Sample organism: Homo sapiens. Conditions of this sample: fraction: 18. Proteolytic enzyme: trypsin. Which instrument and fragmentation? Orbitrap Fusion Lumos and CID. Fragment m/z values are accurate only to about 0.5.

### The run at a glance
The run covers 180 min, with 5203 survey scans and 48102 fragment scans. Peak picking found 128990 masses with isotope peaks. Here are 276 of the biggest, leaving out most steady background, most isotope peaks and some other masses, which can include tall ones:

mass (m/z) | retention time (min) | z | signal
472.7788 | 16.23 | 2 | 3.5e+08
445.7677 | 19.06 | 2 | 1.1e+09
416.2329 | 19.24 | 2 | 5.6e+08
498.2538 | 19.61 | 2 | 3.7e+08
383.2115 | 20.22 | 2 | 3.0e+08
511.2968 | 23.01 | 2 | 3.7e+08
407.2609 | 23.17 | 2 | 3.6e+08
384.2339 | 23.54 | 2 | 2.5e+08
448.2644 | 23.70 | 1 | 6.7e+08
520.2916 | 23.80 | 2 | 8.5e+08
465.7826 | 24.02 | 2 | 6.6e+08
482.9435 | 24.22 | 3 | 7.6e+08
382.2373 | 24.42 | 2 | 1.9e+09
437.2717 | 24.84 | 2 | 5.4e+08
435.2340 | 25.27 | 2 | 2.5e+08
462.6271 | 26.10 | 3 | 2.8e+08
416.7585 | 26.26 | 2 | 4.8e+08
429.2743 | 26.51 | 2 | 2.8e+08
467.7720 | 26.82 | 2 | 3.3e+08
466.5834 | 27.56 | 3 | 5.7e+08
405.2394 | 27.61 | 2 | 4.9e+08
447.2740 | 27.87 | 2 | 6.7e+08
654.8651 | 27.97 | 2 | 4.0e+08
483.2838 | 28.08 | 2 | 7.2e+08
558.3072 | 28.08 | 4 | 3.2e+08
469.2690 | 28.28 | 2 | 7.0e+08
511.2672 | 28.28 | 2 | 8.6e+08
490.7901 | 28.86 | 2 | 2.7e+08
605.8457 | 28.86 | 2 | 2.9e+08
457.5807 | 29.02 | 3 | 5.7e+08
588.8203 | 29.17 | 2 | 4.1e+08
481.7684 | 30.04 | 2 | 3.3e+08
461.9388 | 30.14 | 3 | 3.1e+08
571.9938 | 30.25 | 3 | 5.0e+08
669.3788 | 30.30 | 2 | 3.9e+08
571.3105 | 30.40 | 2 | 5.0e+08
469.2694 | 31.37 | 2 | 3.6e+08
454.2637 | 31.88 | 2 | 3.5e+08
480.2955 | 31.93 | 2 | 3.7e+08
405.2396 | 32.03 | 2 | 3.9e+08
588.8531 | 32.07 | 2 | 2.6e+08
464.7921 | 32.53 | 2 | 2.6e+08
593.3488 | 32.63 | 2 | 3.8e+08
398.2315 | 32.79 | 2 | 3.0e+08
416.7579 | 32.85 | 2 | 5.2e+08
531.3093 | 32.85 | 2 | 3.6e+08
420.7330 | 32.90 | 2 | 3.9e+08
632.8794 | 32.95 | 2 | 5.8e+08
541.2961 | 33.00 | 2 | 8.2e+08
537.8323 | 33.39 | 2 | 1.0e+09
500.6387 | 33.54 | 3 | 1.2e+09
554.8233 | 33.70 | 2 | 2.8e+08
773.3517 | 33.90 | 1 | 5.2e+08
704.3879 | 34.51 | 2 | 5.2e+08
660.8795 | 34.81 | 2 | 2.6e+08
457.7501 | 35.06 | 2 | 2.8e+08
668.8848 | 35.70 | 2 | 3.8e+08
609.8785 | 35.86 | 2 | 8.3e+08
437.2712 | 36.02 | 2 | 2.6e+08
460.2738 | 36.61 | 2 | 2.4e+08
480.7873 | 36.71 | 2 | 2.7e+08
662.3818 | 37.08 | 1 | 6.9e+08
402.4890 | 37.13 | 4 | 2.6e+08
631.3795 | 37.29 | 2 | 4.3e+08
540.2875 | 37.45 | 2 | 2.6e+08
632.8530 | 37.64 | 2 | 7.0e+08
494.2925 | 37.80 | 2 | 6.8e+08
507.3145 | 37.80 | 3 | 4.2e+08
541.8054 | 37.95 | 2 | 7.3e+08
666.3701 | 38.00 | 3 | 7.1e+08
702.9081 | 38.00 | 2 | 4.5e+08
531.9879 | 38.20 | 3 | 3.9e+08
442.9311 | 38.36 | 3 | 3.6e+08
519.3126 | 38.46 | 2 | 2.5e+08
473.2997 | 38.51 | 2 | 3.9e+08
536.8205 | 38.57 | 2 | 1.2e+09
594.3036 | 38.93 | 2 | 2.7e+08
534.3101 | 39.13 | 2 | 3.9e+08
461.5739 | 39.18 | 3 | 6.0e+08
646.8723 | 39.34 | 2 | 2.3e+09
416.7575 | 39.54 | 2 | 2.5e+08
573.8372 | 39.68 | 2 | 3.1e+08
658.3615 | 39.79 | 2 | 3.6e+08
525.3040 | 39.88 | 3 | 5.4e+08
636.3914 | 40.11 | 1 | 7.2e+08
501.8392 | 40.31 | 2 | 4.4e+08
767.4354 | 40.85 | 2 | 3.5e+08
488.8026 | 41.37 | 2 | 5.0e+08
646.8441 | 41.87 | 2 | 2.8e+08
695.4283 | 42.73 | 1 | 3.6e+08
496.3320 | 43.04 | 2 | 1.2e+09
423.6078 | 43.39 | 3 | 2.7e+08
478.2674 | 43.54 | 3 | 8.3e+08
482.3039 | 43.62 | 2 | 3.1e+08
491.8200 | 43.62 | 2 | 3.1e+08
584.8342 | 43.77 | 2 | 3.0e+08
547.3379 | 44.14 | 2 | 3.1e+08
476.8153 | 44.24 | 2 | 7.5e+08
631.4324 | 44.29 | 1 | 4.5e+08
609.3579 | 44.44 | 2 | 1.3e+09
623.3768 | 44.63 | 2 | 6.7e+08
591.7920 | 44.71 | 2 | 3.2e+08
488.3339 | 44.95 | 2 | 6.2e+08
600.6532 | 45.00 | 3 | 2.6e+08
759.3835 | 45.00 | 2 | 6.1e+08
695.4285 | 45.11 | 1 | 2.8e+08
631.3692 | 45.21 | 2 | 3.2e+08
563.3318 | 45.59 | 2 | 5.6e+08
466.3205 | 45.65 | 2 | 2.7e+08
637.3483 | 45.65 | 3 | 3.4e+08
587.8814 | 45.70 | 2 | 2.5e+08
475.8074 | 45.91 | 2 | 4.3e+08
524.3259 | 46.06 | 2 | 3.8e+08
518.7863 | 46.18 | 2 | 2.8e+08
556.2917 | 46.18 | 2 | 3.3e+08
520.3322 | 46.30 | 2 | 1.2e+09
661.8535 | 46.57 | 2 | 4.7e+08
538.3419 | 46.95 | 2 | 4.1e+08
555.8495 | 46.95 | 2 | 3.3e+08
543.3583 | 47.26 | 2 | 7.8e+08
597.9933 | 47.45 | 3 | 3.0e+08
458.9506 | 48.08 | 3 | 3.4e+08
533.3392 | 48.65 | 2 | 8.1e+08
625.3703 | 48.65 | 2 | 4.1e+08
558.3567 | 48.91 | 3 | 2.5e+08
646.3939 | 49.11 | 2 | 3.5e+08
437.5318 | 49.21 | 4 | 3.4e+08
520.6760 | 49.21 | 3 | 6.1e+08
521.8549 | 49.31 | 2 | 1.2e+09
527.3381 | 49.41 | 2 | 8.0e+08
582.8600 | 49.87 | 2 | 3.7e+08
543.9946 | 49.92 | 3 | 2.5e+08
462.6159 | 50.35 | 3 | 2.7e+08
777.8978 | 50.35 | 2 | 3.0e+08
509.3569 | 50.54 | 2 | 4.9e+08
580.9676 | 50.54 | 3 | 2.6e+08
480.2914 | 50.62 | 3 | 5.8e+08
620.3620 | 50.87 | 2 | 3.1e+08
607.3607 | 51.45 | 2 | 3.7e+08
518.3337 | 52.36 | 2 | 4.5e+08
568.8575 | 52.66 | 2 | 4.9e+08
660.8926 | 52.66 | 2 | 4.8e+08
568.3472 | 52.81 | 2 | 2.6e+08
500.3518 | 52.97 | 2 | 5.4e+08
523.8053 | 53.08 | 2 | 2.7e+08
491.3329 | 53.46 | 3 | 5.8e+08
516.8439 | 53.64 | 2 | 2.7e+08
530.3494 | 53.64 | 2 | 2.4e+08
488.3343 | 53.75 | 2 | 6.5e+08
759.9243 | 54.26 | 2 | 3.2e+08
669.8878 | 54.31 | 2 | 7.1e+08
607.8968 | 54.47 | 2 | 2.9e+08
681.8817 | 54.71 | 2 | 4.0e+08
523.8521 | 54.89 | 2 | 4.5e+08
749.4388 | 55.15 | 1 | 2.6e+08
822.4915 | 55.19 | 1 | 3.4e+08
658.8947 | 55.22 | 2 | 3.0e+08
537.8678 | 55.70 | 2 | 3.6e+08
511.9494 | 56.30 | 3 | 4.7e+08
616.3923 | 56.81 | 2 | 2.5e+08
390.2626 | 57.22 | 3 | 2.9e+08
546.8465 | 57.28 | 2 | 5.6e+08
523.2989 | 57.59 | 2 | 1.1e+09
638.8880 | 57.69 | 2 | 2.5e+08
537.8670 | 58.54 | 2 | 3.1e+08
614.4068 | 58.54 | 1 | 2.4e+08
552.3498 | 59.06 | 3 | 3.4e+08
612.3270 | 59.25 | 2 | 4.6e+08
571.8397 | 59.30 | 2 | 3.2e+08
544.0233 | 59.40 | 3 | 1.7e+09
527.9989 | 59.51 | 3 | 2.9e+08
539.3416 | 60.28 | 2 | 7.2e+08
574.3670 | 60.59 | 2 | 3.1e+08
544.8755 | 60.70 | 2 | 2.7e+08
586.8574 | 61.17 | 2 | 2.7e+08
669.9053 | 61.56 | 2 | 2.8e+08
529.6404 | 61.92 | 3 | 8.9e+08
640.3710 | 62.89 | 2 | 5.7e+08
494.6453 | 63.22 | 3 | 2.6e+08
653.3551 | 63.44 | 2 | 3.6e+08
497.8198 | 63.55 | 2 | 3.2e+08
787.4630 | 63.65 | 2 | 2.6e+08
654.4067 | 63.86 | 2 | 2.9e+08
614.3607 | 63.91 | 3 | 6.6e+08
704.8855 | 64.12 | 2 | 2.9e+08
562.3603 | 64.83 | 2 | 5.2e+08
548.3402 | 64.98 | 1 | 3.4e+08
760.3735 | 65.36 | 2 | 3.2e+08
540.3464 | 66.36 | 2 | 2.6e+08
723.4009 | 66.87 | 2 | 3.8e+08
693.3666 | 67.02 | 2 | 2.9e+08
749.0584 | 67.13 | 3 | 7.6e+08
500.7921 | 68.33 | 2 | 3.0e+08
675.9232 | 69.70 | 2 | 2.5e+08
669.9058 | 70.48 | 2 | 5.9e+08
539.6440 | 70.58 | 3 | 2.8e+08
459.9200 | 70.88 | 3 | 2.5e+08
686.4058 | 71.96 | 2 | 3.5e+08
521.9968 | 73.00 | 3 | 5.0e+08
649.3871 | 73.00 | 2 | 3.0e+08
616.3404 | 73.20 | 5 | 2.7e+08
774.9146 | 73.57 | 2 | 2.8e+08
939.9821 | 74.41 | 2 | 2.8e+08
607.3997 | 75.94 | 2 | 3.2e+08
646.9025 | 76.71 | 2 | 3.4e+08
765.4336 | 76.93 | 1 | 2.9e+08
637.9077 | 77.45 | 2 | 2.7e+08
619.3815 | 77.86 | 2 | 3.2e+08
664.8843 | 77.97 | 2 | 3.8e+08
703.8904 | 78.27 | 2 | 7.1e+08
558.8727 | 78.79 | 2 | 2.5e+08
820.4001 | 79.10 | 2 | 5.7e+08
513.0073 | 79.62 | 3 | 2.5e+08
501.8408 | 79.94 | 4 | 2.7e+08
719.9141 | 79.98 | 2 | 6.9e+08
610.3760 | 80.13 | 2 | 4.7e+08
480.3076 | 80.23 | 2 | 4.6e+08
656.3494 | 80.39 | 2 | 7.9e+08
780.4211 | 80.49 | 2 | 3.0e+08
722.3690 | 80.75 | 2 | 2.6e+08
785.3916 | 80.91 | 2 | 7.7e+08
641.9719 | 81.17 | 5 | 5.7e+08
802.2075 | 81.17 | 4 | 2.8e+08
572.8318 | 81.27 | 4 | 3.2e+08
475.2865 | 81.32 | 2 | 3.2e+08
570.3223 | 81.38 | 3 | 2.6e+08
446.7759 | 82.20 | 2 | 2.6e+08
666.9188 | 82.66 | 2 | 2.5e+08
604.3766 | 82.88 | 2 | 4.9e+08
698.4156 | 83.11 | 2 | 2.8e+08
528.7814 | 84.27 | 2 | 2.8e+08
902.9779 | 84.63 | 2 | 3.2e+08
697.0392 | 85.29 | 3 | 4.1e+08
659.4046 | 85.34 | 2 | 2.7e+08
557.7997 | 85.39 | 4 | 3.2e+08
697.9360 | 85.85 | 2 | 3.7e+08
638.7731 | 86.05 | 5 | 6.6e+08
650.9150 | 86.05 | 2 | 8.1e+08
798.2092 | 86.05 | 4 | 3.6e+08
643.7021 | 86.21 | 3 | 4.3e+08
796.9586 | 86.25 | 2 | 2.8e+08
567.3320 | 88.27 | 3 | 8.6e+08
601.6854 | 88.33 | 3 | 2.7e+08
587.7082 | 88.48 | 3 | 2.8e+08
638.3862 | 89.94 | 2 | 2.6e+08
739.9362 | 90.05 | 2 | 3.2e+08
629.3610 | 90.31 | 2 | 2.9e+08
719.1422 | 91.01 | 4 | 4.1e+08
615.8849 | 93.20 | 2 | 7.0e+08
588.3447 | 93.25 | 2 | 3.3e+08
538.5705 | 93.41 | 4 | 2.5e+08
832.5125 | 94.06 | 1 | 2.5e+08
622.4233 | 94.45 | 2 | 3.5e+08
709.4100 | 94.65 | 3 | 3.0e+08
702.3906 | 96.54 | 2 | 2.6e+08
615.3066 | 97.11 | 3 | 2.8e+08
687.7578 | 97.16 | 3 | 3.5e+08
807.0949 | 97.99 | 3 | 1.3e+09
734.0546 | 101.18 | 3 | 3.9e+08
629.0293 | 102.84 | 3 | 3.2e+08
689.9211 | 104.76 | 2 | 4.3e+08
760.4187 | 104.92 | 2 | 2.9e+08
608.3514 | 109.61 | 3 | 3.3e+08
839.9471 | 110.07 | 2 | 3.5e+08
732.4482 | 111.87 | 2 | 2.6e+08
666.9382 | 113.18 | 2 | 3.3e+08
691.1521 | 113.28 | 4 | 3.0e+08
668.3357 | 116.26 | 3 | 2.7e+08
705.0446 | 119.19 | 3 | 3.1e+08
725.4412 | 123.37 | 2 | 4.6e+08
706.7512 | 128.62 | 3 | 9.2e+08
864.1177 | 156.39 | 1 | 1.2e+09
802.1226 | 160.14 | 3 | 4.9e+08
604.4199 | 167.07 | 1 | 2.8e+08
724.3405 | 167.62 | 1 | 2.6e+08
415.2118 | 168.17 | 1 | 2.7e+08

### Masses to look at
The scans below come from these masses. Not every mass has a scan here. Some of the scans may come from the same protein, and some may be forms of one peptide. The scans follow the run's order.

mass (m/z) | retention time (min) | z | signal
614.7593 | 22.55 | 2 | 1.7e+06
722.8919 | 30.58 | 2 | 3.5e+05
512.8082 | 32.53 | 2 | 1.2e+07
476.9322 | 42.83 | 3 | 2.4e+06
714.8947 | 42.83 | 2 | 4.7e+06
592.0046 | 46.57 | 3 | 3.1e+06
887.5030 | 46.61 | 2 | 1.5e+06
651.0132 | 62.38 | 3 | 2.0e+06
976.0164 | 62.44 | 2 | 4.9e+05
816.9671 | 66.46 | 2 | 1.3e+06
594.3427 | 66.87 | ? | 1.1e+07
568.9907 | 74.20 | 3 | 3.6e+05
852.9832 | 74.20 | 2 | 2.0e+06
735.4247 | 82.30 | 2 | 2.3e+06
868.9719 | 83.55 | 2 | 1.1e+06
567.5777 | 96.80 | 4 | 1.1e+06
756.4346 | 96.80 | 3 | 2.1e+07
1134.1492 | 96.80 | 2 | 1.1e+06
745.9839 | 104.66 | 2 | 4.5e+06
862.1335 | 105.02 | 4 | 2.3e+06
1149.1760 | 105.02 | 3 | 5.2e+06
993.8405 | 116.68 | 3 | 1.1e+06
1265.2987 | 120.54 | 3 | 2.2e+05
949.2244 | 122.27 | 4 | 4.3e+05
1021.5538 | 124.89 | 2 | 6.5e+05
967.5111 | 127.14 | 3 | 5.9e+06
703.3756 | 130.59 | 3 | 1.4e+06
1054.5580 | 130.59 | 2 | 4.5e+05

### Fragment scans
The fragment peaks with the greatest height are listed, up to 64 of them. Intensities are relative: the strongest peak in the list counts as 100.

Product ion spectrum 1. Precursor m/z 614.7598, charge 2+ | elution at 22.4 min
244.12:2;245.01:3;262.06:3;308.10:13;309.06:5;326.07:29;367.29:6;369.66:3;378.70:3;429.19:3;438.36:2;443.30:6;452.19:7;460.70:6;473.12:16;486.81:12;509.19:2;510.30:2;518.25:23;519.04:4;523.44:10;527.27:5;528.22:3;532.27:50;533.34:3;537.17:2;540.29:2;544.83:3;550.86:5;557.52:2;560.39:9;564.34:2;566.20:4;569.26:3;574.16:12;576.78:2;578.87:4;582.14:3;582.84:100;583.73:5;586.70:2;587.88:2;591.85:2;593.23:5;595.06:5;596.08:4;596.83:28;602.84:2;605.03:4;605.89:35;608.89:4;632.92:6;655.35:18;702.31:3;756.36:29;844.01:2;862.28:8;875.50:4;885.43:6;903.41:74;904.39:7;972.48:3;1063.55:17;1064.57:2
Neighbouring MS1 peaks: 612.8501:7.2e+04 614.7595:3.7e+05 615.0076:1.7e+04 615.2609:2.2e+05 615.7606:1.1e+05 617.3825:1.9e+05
Matched peaks: 326.07 y2 +C[Carbamidomethyl]M[Oxidation]; 473.12 y3 +F; 574.16 y4 +T; 702.31 y5 +Q; 862.28 y6 +C[Carbamidomethyl]; 367.29 b1 +[TMT6plex]-H; 527.27 b2 +C[Carbamidomethyl]; 655.35 b3 +Q; 756.36 b4 +T; 903.41 b5 +F; 1063.55 b6 +C[Carbamidomethyl]; 532.27 b6^2; 308.10 y2-H2O; 509.19 b2-H2O; 885.43 b5-H2O; 605.89 precursor-H2O^2; 904.39 b5 iso1; 1064.57 b6 iso1
Suggested sequence: [TMT6plex]-HC[Carbamidomethyl]QTFC[Carbamidomethyl]M[Oxidation]
Reliability: very high
Other possibilities: nothing close

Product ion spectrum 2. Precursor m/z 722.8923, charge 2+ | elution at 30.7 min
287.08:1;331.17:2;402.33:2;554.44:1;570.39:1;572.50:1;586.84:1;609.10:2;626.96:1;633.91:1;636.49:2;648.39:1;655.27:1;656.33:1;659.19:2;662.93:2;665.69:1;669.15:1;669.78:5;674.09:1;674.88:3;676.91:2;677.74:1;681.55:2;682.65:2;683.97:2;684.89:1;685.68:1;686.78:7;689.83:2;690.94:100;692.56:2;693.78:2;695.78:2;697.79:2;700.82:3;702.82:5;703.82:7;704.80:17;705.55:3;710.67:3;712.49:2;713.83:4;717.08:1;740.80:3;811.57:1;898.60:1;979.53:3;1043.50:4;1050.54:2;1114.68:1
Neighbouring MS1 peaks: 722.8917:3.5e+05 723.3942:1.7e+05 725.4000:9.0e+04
Matched peaks: 1043.50 y10; 713.83 precursor-H2O^2
Suggested sequence: [TMT6plex]-TAPAAAVSPM[Oxidation]QR
Reliability: high
Other possibilities: nothing close

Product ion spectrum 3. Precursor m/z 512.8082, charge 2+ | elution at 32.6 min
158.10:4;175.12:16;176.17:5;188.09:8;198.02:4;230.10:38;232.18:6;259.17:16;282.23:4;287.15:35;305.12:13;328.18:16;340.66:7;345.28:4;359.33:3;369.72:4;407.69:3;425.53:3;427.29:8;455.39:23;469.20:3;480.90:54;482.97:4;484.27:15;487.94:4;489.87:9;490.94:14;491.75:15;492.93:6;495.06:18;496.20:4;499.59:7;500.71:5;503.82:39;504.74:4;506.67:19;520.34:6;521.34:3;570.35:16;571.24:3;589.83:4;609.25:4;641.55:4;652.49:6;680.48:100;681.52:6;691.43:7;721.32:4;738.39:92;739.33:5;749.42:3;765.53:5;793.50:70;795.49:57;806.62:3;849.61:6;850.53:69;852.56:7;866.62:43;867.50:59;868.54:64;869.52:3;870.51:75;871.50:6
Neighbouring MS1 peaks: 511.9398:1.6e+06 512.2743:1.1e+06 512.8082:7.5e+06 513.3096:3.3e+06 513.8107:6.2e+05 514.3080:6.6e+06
Matched peaks: 175.12 y1 +R; 232.18 y2 +G; 345.28 y3 +L; 570.35 y6 +GPA; 738.39 y8 +PA; 369.72 y8^2; 287.15 b1 +[TMT6plex]-G; 455.39 b3 +PA; 680.48 b6 +GPA; 793.50 b7 +L; 850.53 b8 +G; 158.10 y1-NH3; 328.18 y3-NH3; 259.17 a1; 427.29 a3; 484.27 a4; 765.53 a7; 503.82 precursor-H2O^2; 571.24 y6 iso1; 681.52 b6 iso1; 739.33 y8 iso1
Suggested sequence: [TMT6plex]-GPAGPALGR
Reliability: very high
Other possibilities: nothing close

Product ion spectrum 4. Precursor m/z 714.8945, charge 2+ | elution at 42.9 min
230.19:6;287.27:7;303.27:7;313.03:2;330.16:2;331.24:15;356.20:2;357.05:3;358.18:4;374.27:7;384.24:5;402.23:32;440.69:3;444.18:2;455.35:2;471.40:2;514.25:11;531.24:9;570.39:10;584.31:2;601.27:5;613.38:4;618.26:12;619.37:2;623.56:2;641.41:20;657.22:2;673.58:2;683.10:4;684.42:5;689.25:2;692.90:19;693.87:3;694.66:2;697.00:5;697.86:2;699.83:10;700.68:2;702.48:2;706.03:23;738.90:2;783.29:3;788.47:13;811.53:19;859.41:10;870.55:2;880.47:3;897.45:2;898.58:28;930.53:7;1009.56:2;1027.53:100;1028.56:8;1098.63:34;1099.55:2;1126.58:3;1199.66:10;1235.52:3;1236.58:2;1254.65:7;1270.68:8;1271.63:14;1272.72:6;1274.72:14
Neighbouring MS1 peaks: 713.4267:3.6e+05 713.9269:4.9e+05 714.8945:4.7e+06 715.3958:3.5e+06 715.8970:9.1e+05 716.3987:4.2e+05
Matched peaks: 531.24 y4; 618.26 y5 +S; 788.47 y7 +AV; 859.41 y8 +A; 930.53 y9 +A; 1027.53 y10 +P; 1098.63 y11 +A; 331.24 b1 +[TMT6plex]-T; 402.23 b2 +A; 570.39 b4 +PA; 641.41 b5 +A; 811.53 b7 +AV; 898.58 b8 +S; 1126.58 b10 +PM; 1254.65 b11 +Q; 601.27 y5-NH3; 1009.56 y10-H2O; 384.24 b2-H2O; 880.47 b8-H2O; 374.27 a2; 613.38 a5; 684.42 a6; 870.55 a8; 514.25 y4-NH3 or y10^2; 706.03 precursor-H2O^2; 619.37 y5 iso1; 1028.56 y10 iso1; 1099.55 y11 iso1
Suggested sequence: [TMT6plex]-TAPAAAVSPMQR
Reliability: very high
Other possibilities: nothing close

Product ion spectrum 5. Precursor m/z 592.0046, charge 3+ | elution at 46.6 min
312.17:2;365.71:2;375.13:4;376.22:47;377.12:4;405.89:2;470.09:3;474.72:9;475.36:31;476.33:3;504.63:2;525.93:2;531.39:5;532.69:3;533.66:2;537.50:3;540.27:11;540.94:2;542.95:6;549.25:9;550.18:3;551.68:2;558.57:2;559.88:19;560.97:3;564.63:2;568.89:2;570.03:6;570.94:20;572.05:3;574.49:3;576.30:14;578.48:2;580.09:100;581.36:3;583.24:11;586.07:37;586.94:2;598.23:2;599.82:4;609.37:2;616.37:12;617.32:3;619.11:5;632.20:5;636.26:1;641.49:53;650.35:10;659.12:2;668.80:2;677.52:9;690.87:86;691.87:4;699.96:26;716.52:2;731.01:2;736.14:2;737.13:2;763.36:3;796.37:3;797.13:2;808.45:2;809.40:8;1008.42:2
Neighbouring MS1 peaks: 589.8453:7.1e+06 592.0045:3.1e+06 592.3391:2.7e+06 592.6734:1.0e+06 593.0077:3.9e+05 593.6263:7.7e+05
Matched peaks: 376.22 y1 +K[TMT6plex]; 475.36 y2 +V; 576.30 y3 +T; 677.52 y4 +T; 531.39 y8^2; 580.09 y9^2 +P; 616.37 b4; 549.25 b9^2; 599.82 b10^2 +T; 650.35 b11^2 +T; 699.96 b12^2 +V; 570.94 y9-H2O^2; 540.27 b9-H2O^2; 641.49 b11-H2O^2; 690.87 b12-H2O^2; 586.07 precursor-H2O^3; 377.12 y1 iso1; 476.33 y2 iso1; 617.32 b4 iso1
Suggested sequence: [TMT6plex]-TSPTPPESATTVK[TMT6plex]
Reliability: very high
Other possibilities: nothing close

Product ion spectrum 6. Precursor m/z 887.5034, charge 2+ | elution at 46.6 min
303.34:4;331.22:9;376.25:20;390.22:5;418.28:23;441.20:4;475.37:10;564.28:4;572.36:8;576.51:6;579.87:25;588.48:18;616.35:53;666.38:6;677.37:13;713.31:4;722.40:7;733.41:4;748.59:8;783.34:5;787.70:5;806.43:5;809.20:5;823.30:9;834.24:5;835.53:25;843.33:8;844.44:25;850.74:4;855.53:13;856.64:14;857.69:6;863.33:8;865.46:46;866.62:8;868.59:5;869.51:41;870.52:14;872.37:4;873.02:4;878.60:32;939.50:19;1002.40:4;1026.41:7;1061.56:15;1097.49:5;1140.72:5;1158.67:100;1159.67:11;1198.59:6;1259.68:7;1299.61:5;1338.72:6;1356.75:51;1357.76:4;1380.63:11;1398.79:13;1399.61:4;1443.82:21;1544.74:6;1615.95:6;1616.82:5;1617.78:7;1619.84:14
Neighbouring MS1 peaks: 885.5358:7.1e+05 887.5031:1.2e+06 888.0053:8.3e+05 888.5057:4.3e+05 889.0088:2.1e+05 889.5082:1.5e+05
The same neutral mass as scan 5, at another charge and at about the same time. Shared peaks include scan 5's b4, y1, y2, y3, y4 and y9^2.
Matched peaks: 376.25 y1 +K[TMT6plex]; 475.37 y2 +V; 576.51 y3 +T; 677.37 y4 +T; 748.59 y5 +A; 835.53 y6 +S; 1061.56 y8 +PE; 1158.67 y9 +P; 579.87 y9^2; 1259.68 y10 +T; 1356.75 y11 +P; 1443.82 y12 +S; 722.40 y12^2; 331.22 b1 +[TMT6plex]-T; 418.28 b2 +S; 616.35 b4 +PT; 939.50 b7 +PPE; 1026.41 b8 +S; 1097.49 b9 +A; 1198.59 b10 +T; 1299.61 b11 +T; 1398.79 b12 +V; 1140.72 y9-H2O; 1338.72 y11-H2O; 1380.63 b12-H2O; 303.34 a1; 390.22 a2; 588.48 a4; 878.60 precursor-H2O^2; 1159.67 y9 iso1; 1357.76 y11 iso1; 1399.61 b12 iso1
Suggested sequence: [TMT6plex]-TSPTPPESATTVK[TMT6plex]
Reliability: very high
Other possibilities: nothing close

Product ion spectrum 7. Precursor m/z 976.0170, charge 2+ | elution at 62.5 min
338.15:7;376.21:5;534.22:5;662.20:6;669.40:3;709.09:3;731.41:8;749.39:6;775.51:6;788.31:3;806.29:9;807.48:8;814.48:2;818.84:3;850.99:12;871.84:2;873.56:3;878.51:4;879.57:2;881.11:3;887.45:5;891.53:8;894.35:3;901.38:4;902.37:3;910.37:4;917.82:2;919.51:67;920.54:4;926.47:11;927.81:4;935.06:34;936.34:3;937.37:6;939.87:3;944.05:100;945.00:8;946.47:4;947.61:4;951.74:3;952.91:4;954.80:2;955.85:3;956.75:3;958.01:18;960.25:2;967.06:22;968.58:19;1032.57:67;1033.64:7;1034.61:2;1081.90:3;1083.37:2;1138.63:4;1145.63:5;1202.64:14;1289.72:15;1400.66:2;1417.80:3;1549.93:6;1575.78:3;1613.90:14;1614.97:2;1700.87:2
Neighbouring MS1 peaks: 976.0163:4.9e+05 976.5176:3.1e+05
Matched peaks: 376.21 y1 +K[TMT6plex]; 731.41 y4 +QNL; 878.51 y5 +M[Oxidation]; 1032.57 y7 +PG; 1145.63 y8 +L; 1202.64 y9 +G; 1289.72 y10 +S; 1417.80 y11 +Q; 1613.90 y13 +PV; 1700.87 y14 +S; 850.99 y14^2; 338.15 b3 +[Acetyl]-AHS; 534.22 b5 +PV; 662.20 b6 +Q; 749.39 b7 +S; 806.29 b8 +G; 1575.78 b15; 1400.66 y11-NH3; 788.31 b8-H2O; 901.38 b9-H2O; 891.53 a9; 919.51 b9 or y15^2; 967.06 precursor-H2O^2; 879.57 y5 iso1; 1033.64 y7 iso1; 1614.97 y13 iso1
Suggested sequence: [Acetyl]-AHSPVQSGLPGM[Oxidation]QNLK[TMT6plex]
Reliability: very high
Other possibilities: nothing close

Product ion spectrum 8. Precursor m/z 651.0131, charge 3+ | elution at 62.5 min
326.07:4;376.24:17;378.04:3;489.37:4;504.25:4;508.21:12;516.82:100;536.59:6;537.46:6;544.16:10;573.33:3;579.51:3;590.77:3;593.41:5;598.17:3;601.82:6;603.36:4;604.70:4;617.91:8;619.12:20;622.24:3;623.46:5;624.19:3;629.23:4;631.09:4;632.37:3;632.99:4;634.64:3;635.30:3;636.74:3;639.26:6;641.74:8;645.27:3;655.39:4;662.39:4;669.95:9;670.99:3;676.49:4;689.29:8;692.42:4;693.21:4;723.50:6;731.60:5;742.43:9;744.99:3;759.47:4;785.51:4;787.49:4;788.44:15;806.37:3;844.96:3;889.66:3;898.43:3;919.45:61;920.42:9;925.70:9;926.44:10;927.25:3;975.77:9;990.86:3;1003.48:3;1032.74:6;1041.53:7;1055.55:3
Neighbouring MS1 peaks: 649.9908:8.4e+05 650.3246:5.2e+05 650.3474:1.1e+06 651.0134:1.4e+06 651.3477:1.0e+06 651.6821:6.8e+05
Same neutral mass as scan 7, in a different charge state and at about the same time. The peaks in common include scan 7's b6, b8 and y1.
Matched peaks: 376.24 y1 +K[TMT6plex]; 489.37 y2 +L; 603.36 y3 +N; 516.82 y7^2; 573.33 y8^2 +L; 662.39 b6; 806.37 b8 +SG; 788.44 b15^2 or b8-H2O; 919.45 b9 or y15^2
Suggested sequence: [Acetyl]-AHSPVQSGLPGM[Oxidation]QNLK[TMT6plex]
Reliability: very high
Other possibilities: nothing close

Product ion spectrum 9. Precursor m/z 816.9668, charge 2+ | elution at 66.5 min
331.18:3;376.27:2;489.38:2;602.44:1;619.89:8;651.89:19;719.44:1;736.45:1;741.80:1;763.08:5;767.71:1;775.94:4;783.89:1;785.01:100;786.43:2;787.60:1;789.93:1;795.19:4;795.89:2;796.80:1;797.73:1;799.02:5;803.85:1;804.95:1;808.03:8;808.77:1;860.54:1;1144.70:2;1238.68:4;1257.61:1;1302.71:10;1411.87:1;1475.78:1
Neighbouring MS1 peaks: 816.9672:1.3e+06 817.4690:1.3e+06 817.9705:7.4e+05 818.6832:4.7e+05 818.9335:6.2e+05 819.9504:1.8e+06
Matched peaks: 376.27 y1 +K[TMT6plex]; 489.38 y2 +L; 602.44 y3 +I; 1302.71 y9; 651.89 y9^2; 331.18 b1 +[TMT6plex]-T; 1144.70 b8; 808.03 precursor-H2O^2
Suggested sequence: [TMT6plex]-TPPTM[Oxidation]EEILK[TMT6plex]
Reliability: very high
Other possibilities: nothing close

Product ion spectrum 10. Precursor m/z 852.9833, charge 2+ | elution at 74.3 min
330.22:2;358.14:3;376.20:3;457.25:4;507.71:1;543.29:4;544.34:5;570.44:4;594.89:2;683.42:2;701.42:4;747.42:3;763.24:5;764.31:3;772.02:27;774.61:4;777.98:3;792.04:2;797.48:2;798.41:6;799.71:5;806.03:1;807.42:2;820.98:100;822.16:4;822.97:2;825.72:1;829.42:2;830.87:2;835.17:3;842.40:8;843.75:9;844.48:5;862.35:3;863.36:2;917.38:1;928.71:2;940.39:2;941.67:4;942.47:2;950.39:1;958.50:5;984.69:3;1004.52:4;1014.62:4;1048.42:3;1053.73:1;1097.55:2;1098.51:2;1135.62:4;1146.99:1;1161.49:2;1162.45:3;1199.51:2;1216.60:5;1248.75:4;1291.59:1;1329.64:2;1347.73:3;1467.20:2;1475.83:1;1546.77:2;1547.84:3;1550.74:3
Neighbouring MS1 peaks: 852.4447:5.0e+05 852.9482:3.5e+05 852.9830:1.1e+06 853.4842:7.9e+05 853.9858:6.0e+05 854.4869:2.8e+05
Matched peaks: 376.20 y1 +K[TMT6plex]; 747.42 y4 +EEI; 1004.52 y6 +QE; 1135.62 y7 +M; 1248.75 y8 +L; 1347.73 y9 +V; 358.14 b1 +[TMT6plex]-Q; 457.25 b2 +V; 570.44 b3 +L; 701.42 b4 +M; 958.50 b6 +QE; 1216.60 b8 +EE; 1329.64 b9 +I; 683.42 b4-H2O; 1199.51 b8-NH3; 330.22 a1; 843.75 precursor-H2O^2
Suggested sequence: [TMT6plex]-QVLMQEEEIK[TMT6plex]
Reliability: very high
Other possibilities: nothing close

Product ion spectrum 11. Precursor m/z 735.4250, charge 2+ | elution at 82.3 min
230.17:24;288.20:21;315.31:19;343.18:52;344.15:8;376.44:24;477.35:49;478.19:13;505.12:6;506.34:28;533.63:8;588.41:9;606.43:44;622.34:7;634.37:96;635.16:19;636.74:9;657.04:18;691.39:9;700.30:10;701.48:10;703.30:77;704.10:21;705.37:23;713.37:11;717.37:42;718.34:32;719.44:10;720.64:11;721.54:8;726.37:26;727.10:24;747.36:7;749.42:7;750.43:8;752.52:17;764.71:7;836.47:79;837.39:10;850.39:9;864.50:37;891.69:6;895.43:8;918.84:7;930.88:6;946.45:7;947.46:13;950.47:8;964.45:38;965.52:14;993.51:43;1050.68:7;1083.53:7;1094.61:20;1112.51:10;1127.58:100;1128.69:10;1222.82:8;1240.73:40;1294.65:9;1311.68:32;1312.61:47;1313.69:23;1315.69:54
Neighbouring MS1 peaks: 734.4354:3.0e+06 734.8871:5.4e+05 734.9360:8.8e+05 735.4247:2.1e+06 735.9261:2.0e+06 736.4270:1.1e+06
Matched peaks: 376.44 y1 +K[TMT6plex]; 477.35 y2 +T; 836.47 y5 +VME; 964.45 y6 +Q; 1127.58 y7 +Y; 343.18 b1 +[TMT6plex]-L; 506.34 b2 +Y; 634.37 b3 +Q; 864.50 b5 +VM; 993.51 b6 +E; 1094.61 b7 +T; 588.41 y3-H2O; 946.45 y6-H2O; 947.46 y6-NH3; 315.31 a1; 606.43 y3 or a3; 726.37 precursor-H2O^2; 478.19 y2 iso1; 837.39 y5 iso1; 965.52 y6 iso1; 1128.69 y7 iso1
Suggested sequence: [TMT6plex]-LYQVMETK[TMT6plex]
Reliability: very high
Other possibilities: nothing close

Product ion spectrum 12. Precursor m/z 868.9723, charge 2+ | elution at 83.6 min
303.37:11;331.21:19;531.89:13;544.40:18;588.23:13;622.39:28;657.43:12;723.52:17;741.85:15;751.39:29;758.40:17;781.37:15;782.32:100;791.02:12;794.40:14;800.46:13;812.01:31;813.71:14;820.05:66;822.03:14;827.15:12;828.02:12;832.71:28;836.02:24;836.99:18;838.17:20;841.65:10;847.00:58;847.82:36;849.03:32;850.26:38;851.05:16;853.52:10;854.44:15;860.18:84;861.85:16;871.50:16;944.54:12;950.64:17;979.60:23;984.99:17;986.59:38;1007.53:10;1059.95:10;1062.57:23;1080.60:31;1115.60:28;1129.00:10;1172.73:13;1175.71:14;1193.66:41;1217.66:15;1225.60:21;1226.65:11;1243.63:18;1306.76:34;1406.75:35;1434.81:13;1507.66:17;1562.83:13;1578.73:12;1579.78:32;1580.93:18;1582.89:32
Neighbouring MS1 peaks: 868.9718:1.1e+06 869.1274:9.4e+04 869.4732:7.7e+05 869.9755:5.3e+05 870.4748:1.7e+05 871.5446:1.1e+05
Matched peaks: 544.40 y4; 657.43 y5 +L; 758.40 y6 +T; 871.50 y7 +L; 986.59 y8 +D; 1115.60 y9 +E; 1243.63 y10 +Q; 1406.75 y11 +Y; 331.21 b1 +[TMT6plex]-T; 622.39 b3 +YQ; 751.39 b4 +E; 979.60 b6 +DL; 1080.60 b7 +T; 1193.66 b8 +L; 1306.76 b9 +L; 1434.81 b10 +Q; 1562.83 b11 +Q; 853.52 y7-H2O; 1062.57 b7-H2O; 1175.71 b8-H2O; 303.37 a1 or y2; 860.18 precursor-H2O^2
Suggested sequence: [TMT6plex]-TYQEDLTLLQQR
Reliability: very high
Other possibilities: nothing close

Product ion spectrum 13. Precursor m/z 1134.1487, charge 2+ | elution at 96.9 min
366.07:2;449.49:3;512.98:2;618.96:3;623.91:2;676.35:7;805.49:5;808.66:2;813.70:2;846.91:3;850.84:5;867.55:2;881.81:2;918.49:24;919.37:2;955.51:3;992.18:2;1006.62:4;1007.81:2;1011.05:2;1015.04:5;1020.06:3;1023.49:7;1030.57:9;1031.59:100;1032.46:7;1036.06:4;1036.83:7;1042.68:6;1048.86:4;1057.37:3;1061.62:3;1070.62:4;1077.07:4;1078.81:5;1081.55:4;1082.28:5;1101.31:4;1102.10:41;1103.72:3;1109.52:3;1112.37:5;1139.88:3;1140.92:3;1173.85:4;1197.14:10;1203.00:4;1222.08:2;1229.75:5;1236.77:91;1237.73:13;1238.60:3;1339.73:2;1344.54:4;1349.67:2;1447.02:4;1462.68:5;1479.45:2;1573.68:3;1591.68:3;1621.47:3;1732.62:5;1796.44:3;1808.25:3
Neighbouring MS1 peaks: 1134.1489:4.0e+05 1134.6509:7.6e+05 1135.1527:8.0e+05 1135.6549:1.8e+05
Matched peaks: 1042.68 y7; 1236.77 y9 +PP; 618.96 y9^2; 676.35 b4; 805.49 b5 +E; 918.49 b6 +L; 1031.59 b7 +L; 919.37 b6 iso1; 1032.46 b7 iso1; 1237.73 y9 iso1
Suggested sequence: [TMT6plex]-ETSEELLPPPVQTQIK[TMT6plex]
Reliability: very high
Other possibilities: nothing close

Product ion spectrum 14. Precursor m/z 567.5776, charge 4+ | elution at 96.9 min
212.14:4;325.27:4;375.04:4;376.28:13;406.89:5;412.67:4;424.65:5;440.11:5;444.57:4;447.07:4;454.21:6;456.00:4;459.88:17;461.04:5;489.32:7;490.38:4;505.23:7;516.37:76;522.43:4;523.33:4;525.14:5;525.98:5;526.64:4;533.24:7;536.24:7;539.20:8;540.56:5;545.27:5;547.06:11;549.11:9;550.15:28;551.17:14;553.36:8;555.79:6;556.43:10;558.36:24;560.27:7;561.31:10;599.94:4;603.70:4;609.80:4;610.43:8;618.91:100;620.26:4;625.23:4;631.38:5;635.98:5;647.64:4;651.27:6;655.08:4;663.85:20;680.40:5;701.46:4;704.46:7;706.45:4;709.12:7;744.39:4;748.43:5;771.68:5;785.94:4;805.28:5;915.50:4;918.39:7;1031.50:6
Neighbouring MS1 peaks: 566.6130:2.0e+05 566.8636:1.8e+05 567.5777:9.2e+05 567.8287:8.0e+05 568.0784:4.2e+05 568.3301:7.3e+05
Same neutral mass as scan 13, in a different charge state and at about the same time. The peaks in common include scan 13's b5, b6, b7 and y9^2.
Matched peaks: 376.28 y1 +K[TMT6plex]; 489.32 y2 +I; 618.91 y9^2; 805.28 b5; 918.39 b6 +L; 459.88 b6^2; 1031.50 b7 +L; 516.37 b7^2; 561.31 y8-H2O^2
Suggested sequence: [TMT6plex]-ETSEELLPPPVQTQIK[TMT6plex]
Reliability: high
Other possibilities: nothing close

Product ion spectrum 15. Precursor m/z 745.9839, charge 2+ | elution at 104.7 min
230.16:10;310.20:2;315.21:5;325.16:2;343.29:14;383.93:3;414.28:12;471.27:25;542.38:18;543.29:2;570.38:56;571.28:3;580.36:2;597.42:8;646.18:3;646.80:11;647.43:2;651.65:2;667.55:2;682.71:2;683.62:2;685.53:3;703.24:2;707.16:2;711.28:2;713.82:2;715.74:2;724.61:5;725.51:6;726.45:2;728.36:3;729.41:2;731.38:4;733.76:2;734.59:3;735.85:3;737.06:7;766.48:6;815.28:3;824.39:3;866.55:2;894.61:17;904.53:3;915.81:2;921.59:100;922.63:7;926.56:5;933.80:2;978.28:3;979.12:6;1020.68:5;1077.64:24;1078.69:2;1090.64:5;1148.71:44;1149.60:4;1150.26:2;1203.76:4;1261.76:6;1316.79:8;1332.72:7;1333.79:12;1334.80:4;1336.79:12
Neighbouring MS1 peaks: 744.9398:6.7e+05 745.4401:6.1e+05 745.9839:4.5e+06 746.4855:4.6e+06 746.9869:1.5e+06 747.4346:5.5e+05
Matched peaks: 597.42 y5; 725.51 y6 +Q; 921.59 y8 +PV; 1020.68 y9 +V; 1077.64 y10 +G; 1148.71 y11 +A; 343.29 b1 +[TMT6plex]-I; 414.28 b2 +A; 471.27 b3 +G; 570.38 b4 +V; 667.55 b5 +P; 766.48 b6 +V; 894.61 b7 +Q; 1090.64 b9 +PV; 1203.76 b10 +L; 1316.79 b11 +I; 580.36 y5-NH3; 904.53 y8-NH3; 315.21 a1; 542.38 a4; 866.55 a7; 737.06 precursor-H2O^2; 571.28 b4 iso1; 726.45 y6 iso1; 922.63 y8 iso1; 1078.69 y10 iso1; 1149.60 y11 iso1
Suggested sequence: [TMT6plex]-IAGVPVQPVLIR
Reliability: very high
Other possibilities: nothing close

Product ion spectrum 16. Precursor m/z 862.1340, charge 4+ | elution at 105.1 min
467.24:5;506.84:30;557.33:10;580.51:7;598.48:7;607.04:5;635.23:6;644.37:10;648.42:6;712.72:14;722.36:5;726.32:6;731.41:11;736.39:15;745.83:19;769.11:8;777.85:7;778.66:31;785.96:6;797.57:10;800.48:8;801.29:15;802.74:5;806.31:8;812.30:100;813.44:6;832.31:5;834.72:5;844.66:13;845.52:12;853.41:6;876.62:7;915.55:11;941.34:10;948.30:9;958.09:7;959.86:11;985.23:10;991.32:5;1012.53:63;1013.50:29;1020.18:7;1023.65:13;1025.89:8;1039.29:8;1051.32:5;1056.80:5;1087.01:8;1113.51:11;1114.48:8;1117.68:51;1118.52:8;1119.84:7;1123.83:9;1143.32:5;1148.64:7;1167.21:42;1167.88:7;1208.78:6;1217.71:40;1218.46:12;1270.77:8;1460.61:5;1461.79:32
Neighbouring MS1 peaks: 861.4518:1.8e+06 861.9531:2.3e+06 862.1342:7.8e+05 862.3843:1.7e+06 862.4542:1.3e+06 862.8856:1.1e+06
Matched peaks: 467.24 y3 +YER; 580.51 y4 +L; 800.48 y6 +GY; 915.55 y7 +D; 1012.53 y8 +P; 506.84 y8^2; 1113.51 y9 +T; 557.33 y9^2; 959.86 y16^2; 1023.65 y17^2 +Q; 1123.83 y19^2 +SL; 644.37 b8^2; 1117.68 b16^2; 1167.21 b17^2 +V; 1217.71 b18^2 +T; 726.32 y5-NH3; 1013.50 y8 iso1; 1114.48 y9 iso1
Suggested sequence: [TMT6plex]-DFDC[Carbamidomethyl]C[Carbamidomethyl]C[Carbamidomethyl]LSLQPC[Carbamidomethyl]HDPVVTPDGYLYER
Reliability: very high
Other possibilities: nothing close

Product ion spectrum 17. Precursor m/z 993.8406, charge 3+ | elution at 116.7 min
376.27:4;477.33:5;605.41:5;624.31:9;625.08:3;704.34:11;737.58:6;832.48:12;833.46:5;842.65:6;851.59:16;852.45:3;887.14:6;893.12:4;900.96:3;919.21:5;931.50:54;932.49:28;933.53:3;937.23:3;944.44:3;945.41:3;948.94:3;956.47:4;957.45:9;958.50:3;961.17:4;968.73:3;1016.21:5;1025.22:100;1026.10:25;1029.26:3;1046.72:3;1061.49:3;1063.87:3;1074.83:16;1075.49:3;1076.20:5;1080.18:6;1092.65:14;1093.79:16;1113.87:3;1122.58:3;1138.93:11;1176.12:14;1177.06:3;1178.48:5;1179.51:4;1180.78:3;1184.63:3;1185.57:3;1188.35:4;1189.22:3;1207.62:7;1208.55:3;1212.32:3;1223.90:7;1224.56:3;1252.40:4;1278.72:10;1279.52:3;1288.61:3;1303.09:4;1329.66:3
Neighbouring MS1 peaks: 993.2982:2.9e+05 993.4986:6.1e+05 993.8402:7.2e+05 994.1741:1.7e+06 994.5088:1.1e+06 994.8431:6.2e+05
Matched peaks: 376.27 y1 +K[TMT6plex]; 477.33 y2 +T; 624.31 y3 +F; 737.58 y4 +L; 1092.65 y7 +PEE; 1207.62 y8 +D; 1278.72 y9 +A; 1025.22 y16^2; 1074.83 y17^2 +V; 1138.93 y18^2 +Q; 1188.35 y19^2 +V; 605.41 b6; 704.34 b7 +V; 832.48 b8 +Q; 931.50 b9 +V; 851.59 b16^2; 887.14 b17^2 +A; 944.44 b18^2 +D; 833.46 b8 iso1; 932.49 b9 iso1; 1208.55 y8 iso1; 1279.52 y9 iso1
Suggested sequence: [Acetyl]-AHSPVAVQVPGM[Oxidation]QNNIADPEELFTK[TMT6plex]
Reliability: very high
Other possibilities: nothing close

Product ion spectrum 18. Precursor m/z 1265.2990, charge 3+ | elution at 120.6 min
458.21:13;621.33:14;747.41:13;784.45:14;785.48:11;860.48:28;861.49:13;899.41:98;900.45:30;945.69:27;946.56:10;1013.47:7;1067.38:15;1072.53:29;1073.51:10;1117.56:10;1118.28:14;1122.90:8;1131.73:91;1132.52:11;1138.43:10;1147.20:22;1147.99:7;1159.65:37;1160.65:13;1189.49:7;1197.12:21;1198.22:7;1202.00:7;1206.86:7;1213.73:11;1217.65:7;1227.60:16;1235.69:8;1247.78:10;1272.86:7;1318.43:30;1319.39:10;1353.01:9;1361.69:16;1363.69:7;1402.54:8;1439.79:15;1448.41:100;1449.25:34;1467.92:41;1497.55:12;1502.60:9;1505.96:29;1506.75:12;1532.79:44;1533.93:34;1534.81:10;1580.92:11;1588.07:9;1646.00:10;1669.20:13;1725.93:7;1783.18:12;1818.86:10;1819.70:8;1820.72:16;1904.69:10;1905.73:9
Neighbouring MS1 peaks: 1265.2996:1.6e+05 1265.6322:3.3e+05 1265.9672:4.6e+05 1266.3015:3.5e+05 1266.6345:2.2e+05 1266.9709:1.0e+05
Matched peaks: 747.41 y4; 860.48 y5 +I; 1072.53 y7 +PD; 1159.65 y8 +S; 1272.86 y9 +L; 1532.79 y11 +PY; 945.69 y12^2 +K[TMT6plex]; 1067.38 y15^2 +GGE; 1147.20 y16^2 +C[Carbamidomethyl]; 1197.12 y17^2 +V; 1448.41 y21^2; 1505.96 y22^2 +N[Deamidated]; 1669.20 y24^2 +YY; 458.21 b2 +[TMT6plex]-DI; 621.33 b3 +Y; 784.45 b4 +Y; 899.41 b5 +N[Deamidated]; 1013.47 b6 +N; 1402.54 b9 +MEE; 1904.69 b14; 1131.73 b15^2 +K[TMT6plex]; 1318.43 b18^2 +PYL; 1361.69 b19^2 +S; 1467.92 b21^2 +PD; 1580.92 b23^2 +IL; 861.49 y5 iso1; 900.45 b5 iso1; 1073.51 y7 iso1; 1160.65 y8 iso1; 1533.93 y11 iso1; 1905.73 b14 iso1
Suggested sequence: [TMT6plex]-DIYYN[Deamidated]NMEEVC[Carbamidomethyl]GGEK[TMT6plex]PYLSPDILEEK[TMT6plex]
Reliability: high
Other possibilities: [TMT6plex]-DIYYNN[Deamidated]MEEVC[Carbamidomethyl]GGEK[TMT6plex]PYLSPDILEEK[TMT6plex] (very low)
The fragments leave the site open.

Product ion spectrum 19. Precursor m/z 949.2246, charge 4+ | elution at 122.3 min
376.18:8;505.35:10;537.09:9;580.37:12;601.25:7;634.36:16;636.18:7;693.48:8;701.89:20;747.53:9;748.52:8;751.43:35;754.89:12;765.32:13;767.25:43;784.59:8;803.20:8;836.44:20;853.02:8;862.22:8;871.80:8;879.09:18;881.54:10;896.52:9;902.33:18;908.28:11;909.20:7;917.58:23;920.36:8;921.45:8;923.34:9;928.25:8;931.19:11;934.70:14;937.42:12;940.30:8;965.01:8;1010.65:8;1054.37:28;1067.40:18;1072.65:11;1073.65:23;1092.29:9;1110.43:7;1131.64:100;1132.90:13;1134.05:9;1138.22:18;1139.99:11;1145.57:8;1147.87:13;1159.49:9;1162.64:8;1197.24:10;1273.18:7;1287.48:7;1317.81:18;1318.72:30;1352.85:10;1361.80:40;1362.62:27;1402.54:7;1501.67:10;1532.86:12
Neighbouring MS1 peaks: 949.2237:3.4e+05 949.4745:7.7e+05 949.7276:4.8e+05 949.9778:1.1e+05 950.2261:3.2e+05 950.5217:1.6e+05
Matched peaks: 376.18 y1 +K[TMT6plex]; 505.35 y2 +E; 634.36 y3 +E; 747.53 y4 +L; 1072.65 y7 +PDI; 537.09 y7^2; 1159.49 y8 +S; 580.37 y8^2; 1532.86 y11 +PYL; 767.25 y11^2; 1067.40 y15^2; 765.32 y16^3 +C[Carbamidomethyl]; 784.59 b4; 1402.54 b9; 1501.67 b10 +V; 751.43 b10^2; 1131.64 b15^2; 1361.80 b19^2; 1138.22 y16-H2O^2; 1352.85 b19-H2O^2
Suggested sequence: [TMT6plex]-DIYYNN[Deamidated]MEEVC[Carbamidomethyl]GGEK[TMT6plex]PYLSPDILEEK[TMT6plex]
Reliability: low
Other possibilities: [TMT6plex]-DIYYN[Deamidated]NMEEVC[Carbamidomethyl]GGEK[TMT6plex]PYLSPDILEEK[TMT6plex] (low)
The fragments leave the site open.

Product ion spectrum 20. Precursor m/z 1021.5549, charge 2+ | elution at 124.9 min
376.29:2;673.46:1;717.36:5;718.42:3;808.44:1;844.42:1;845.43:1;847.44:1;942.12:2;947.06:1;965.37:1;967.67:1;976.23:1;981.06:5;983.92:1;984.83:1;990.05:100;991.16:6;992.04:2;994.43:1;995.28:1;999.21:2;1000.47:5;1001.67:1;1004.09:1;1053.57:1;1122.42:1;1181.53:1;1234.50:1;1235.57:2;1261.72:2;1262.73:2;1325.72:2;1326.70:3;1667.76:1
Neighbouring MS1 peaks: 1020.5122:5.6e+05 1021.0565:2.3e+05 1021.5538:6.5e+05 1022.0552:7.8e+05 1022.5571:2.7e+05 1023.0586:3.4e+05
Matched peaks: 376.29 y1 +K[TMT6plex]; 717.36 b5
Suggested sequence: [TMT6plex]-AGPFDEFQIATM[Oxidation]LK[TMT6plex]
Reliability: low
Other possibilities: nothing close

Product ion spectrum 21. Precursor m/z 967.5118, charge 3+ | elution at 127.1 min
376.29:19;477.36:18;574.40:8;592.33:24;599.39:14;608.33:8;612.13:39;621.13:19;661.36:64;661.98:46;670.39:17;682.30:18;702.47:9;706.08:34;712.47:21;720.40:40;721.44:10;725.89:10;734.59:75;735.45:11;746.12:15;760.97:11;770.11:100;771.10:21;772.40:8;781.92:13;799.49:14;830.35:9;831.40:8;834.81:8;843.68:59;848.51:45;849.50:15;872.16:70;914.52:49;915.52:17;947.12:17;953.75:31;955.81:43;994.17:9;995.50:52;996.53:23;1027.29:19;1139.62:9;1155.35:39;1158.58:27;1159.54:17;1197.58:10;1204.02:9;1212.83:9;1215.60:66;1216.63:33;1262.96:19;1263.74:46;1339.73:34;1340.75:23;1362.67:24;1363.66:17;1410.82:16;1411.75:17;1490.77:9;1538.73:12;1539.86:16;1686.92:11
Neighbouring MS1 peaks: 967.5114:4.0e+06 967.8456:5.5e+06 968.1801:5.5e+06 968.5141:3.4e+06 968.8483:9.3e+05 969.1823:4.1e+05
Matched peaks: 376.29 y1 +K[TMT6plex]; 477.36 y2 +T; 592.33 y3 +D; 720.40 y4 +Q; 848.51 y5 +Q; 995.50 y6 +F; 1158.58 y7 +Y; 1215.60 y8 +G; 608.33 y8^2; 1362.67 y9 +F; 1490.77 y11 +GA; 746.12 y11^2; 994.17 y16^2; 599.39 b3 +[TMT6plex]-QLQ; 712.47 b4 +L; 799.49 b5 +S; 914.52 b6 +D; 1139.62 b8 +PQ; 1339.73 b10 +TV; 670.39 b10^2; 1410.82 b11 +A; 706.08 b11^2; 734.59 b12^2 +G; 1538.73 b13 +A; 770.11 b13^2; 843.68 b14^2 +F; 872.16 b15^2 +G; 953.75 b16^2 +Y; 1027.29 b17^2 +F; 1155.35 b19^2 +QQ; 1212.83 b20^2 +D; 574.40 y3-H2O; 702.47 y4-H2O; 1197.58 y8-H2O; 772.40 y12-H2O^2; 760.97 b13-H2O^2; 721.44 y4 iso1; 849.50 y5 iso1; 915.52 b6 iso1; 996.53 y6 iso1; 1159.54 y7 iso1; 1216.63 y8 iso1; 1340.75 b10 iso1; 1363.66 y9 iso1; 1411.75 b11 iso1
Suggested sequence: [TMT6plex]-QLQLSDPQTVAGAFGYFQQDTK[TMT6plex]
Reliability: very high
Other possibilities: nothing close

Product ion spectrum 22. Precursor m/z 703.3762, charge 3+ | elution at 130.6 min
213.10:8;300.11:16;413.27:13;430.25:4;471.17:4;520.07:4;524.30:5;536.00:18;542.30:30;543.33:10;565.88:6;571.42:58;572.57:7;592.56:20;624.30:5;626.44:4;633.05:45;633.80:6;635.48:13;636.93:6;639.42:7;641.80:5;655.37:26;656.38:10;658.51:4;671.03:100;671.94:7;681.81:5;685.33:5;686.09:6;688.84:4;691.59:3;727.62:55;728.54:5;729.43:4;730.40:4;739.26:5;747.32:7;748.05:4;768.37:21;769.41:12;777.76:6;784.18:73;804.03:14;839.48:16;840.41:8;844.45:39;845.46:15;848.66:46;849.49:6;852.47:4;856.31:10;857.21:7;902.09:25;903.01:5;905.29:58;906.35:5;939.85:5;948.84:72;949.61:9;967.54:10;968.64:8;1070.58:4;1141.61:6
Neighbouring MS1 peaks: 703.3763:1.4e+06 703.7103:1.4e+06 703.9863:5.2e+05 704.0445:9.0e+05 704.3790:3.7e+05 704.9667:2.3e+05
Matched peaks: 213.10 y2 +GH; 300.11 y3 +S; 413.27 y4 +I; 542.30 y5 +E; 655.37 y6 +L; 768.37 y7 +L; 839.48 y8 +A; 967.54 y9 +Q; 633.05 y12^2 +PEA; 430.25 b2 +[TMT6plex]-SI; 658.51 b4 +LD; 844.45 b6 +AD; 1070.58 b8 +PE; 536.00 b8^2; 1141.61 b9 +A; 571.42 b9^2; 635.48 b10^2 +Q; 671.03 b11^2 +A; 727.62 b12^2 +L; 784.18 b13^2 +L; 848.66 b14^2 +E; 905.29 b15^2 +I; 948.84 b16^2 +S; 524.30 y5-H2O; 626.44 b10-H2O^2; 656.38 y6 iso1; 769.41 y7 iso1; 840.41 y8 iso1; 845.46 b6 iso1; 968.64 y9 iso1
Suggested sequence: [TMT6plex]-SILDADPEAQALLEISGH
Reliability: very high
Other possibilities: nothing close

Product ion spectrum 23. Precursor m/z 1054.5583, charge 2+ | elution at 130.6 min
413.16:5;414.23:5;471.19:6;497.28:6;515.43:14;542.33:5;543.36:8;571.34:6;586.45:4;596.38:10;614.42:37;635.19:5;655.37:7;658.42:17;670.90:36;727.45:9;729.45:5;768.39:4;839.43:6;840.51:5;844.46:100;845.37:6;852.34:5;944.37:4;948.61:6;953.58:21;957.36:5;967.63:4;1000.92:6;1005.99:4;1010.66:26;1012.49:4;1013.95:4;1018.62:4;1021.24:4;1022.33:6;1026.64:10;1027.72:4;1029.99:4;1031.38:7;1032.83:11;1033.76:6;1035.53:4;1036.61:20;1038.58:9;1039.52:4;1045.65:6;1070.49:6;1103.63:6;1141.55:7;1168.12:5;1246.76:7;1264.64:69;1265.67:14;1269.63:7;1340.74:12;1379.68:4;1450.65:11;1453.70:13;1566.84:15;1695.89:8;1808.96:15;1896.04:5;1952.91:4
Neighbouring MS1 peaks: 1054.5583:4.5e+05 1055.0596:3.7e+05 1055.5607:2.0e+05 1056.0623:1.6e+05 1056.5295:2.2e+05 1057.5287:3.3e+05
Same neutral mass as scan 22, at another charge and at about the same time. Shared peaks include that scan's b8, b9, y4, y5, y6, y7, y8 and y9.
Matched peaks: 413.16 y4; 542.33 y5 +E; 655.37 y6 +L; 768.39 y7 +L; 839.43 y8 +A; 967.63 y9 +Q; 1038.58 y10 +A; 1264.64 y12 +PE; 1379.68 y13 +D; 1450.65 y14 +A; 543.36 b3 +[TMT6plex]-SIL; 658.42 b4 +D; 729.45 b5 +A; 844.46 b6 +D; 1070.49 b8 +PE; 1141.55 b9 +A; 1269.63 b10 +Q; 1340.74 b11 +A; 1453.70 b12 +L; 1566.84 b13 +L; 1695.89 b14 +E; 1808.96 b15 +I; 1896.04 b16 +S; 1952.91 b17 +G; 1246.76 y12-H2O; 515.43 a3; 1045.65 precursor-H2O^2; 845.37 b6 iso1; 1039.52 y10 iso1; 1265.67 y12 iso1
Suggested sequence: [TMT6plex]-SILDADPEAQALLEISGH
Reliability: very high
Other possibilities: nothing close

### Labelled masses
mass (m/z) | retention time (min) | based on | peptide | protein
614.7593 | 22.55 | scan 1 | [TMT6plex]-HC[Carbamidomethyl]QTFC[Carbamidomethyl]M[Oxidation] | GEMIN5
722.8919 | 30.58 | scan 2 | [TMT6plex]-TAPAAAVSPM[Oxidation]QR | SPECC1
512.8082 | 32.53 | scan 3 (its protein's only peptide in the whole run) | [TMT6plex]-GPAGPALGR | CDC42EP1 (rests on one peptide)
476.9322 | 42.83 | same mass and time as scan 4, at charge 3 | [TMT6plex]-TAPAAAVSPMQR | SPECC1
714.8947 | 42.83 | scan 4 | [TMT6plex]-TAPAAAVSPMQR | SPECC1
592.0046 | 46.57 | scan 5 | [TMT6plex]-TSPTPPESATTVK[TMT6plex] | SPECC1
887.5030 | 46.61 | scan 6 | [TMT6plex]-TSPTPPESATTVK[TMT6plex] | SPECC1
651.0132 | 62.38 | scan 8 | [Acetyl]-AHSPVQSGLPGM[Oxidation]QNLK[TMT6plex] | a variant or close relative of STK26
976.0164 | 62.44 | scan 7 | [Acetyl]-AHSPVQSGLPGM[Oxidation]QNLK[TMT6plex] | a variant or close relative of STK26
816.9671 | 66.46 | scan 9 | [TMT6plex]-TPPTM[Oxidation]EEILK[TMT6plex] | NDUFAF2
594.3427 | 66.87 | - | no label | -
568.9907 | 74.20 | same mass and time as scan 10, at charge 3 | [TMT6plex]-QVLMQEEEIK[TMT6plex] | PCNT
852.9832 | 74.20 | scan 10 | [TMT6plex]-QVLMQEEEIK[TMT6plex] | PCNT
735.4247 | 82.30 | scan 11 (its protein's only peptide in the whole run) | [TMT6plex]-LYQVMETK[TMT6plex] | SIK1 (or a close relative) (rests on one peptide)
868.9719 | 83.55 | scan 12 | [TMT6plex]-TYQEDLTLLQQR | PCNT
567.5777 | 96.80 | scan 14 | [TMT6plex]-ETSEELLPPPVQTQIK[TMT6plex] | NDUFAF2
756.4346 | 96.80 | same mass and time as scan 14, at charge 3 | [TMT6plex]-ETSEELLPPPVQTQIK[TMT6plex] | NDUFAF2
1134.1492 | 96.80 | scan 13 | [TMT6plex]-ETSEELLPPPVQTQIK[TMT6plex] | NDUFAF2
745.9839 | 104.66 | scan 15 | [TMT6plex]-IAGVPVQPVLIR | LPCAT4
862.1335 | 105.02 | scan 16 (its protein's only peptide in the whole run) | [TMT6plex]-DFDC[Carbamidomethyl]C[Carbamidomethyl]C[Carbamidomethyl]LSLQPC[Carbamidomethyl]HDPVVTPDGYLYER | NOSIP (rests on one peptide)
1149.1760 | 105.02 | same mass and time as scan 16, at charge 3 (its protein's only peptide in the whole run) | [TMT6plex]-DFDC[Carbamidomethyl]C[Carbamidomethyl]C[Carbamidomethyl]LSLQPC[Carbamidomethyl]HDPVVTPDGYLYER | NOSIP (rests on one peptide)
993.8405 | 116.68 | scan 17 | [Acetyl]-AHSPVAVQVPGM[Oxidation]QNNIADPEELFTK[TMT6plex] | STK26
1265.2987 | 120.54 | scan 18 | [TMT6plex]-DIYYN[Deamidated]NMEEVC[Carbamidomethyl]GGEK[TMT6plex]PYLSPDILEEK[TMT6plex] (site uncertain) | ATL3
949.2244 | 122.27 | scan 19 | [TMT6plex]-DIYYNN[Deamidated]MEEVC[Carbamidomethyl]GGEK[TMT6plex]PYLSPDILEEK[TMT6plex] (site uncertain) | ATL3
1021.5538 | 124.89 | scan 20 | [TMT6plex]-AGPFDEFQIATM[Oxidation]LK[TMT6plex] (uncertain) | STK26, if the peptide is right
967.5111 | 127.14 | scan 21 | [TMT6plex]-QLQLSDPQTVAGAFGYFQQDTK[TMT6plex] | LPCAT4
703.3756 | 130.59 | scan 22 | [TMT6plex]-SILDADPEAQALLEISGH | MEAK7
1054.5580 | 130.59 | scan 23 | [TMT6plex]-SILDADPEAQALLEISGH | MEAK7

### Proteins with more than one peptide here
- Scans 2, 4, 5 and 6: 2 peptides of Cytospin-B (SPECC1, Q5M775). These scans cover residues 809-821 and 856-867 of its 1068 residues.
- Scans 7, 8 and 17: 2 peptides of Serine/threonine-protein kinase 26 (STK26, Q9P289) or of its close relatives. Scan 20 may belong here too.
- Scans 9, 13 and 14: 2 peptides of NADH dehydrogenase [ubiquinone] 1 alpha subcomplex assembly factor 2 (NDUFAF2, Q8N183). These scans cover residues 81-90 and 115-130 of its 169 residues.
- Scans 10 and 12: 2 peptides of Pericentrin (PCNT, O95613). These scans cover residues 533-544 and 1556-1565 of its 3336 residues.
- Scans 15 and 21: 2 peptides of Lysophospholipid acyltransferase LPCAT4 (LPCAT4, Q643R3). These scans cover residues 221-232 and 363-384 of its 524 residues.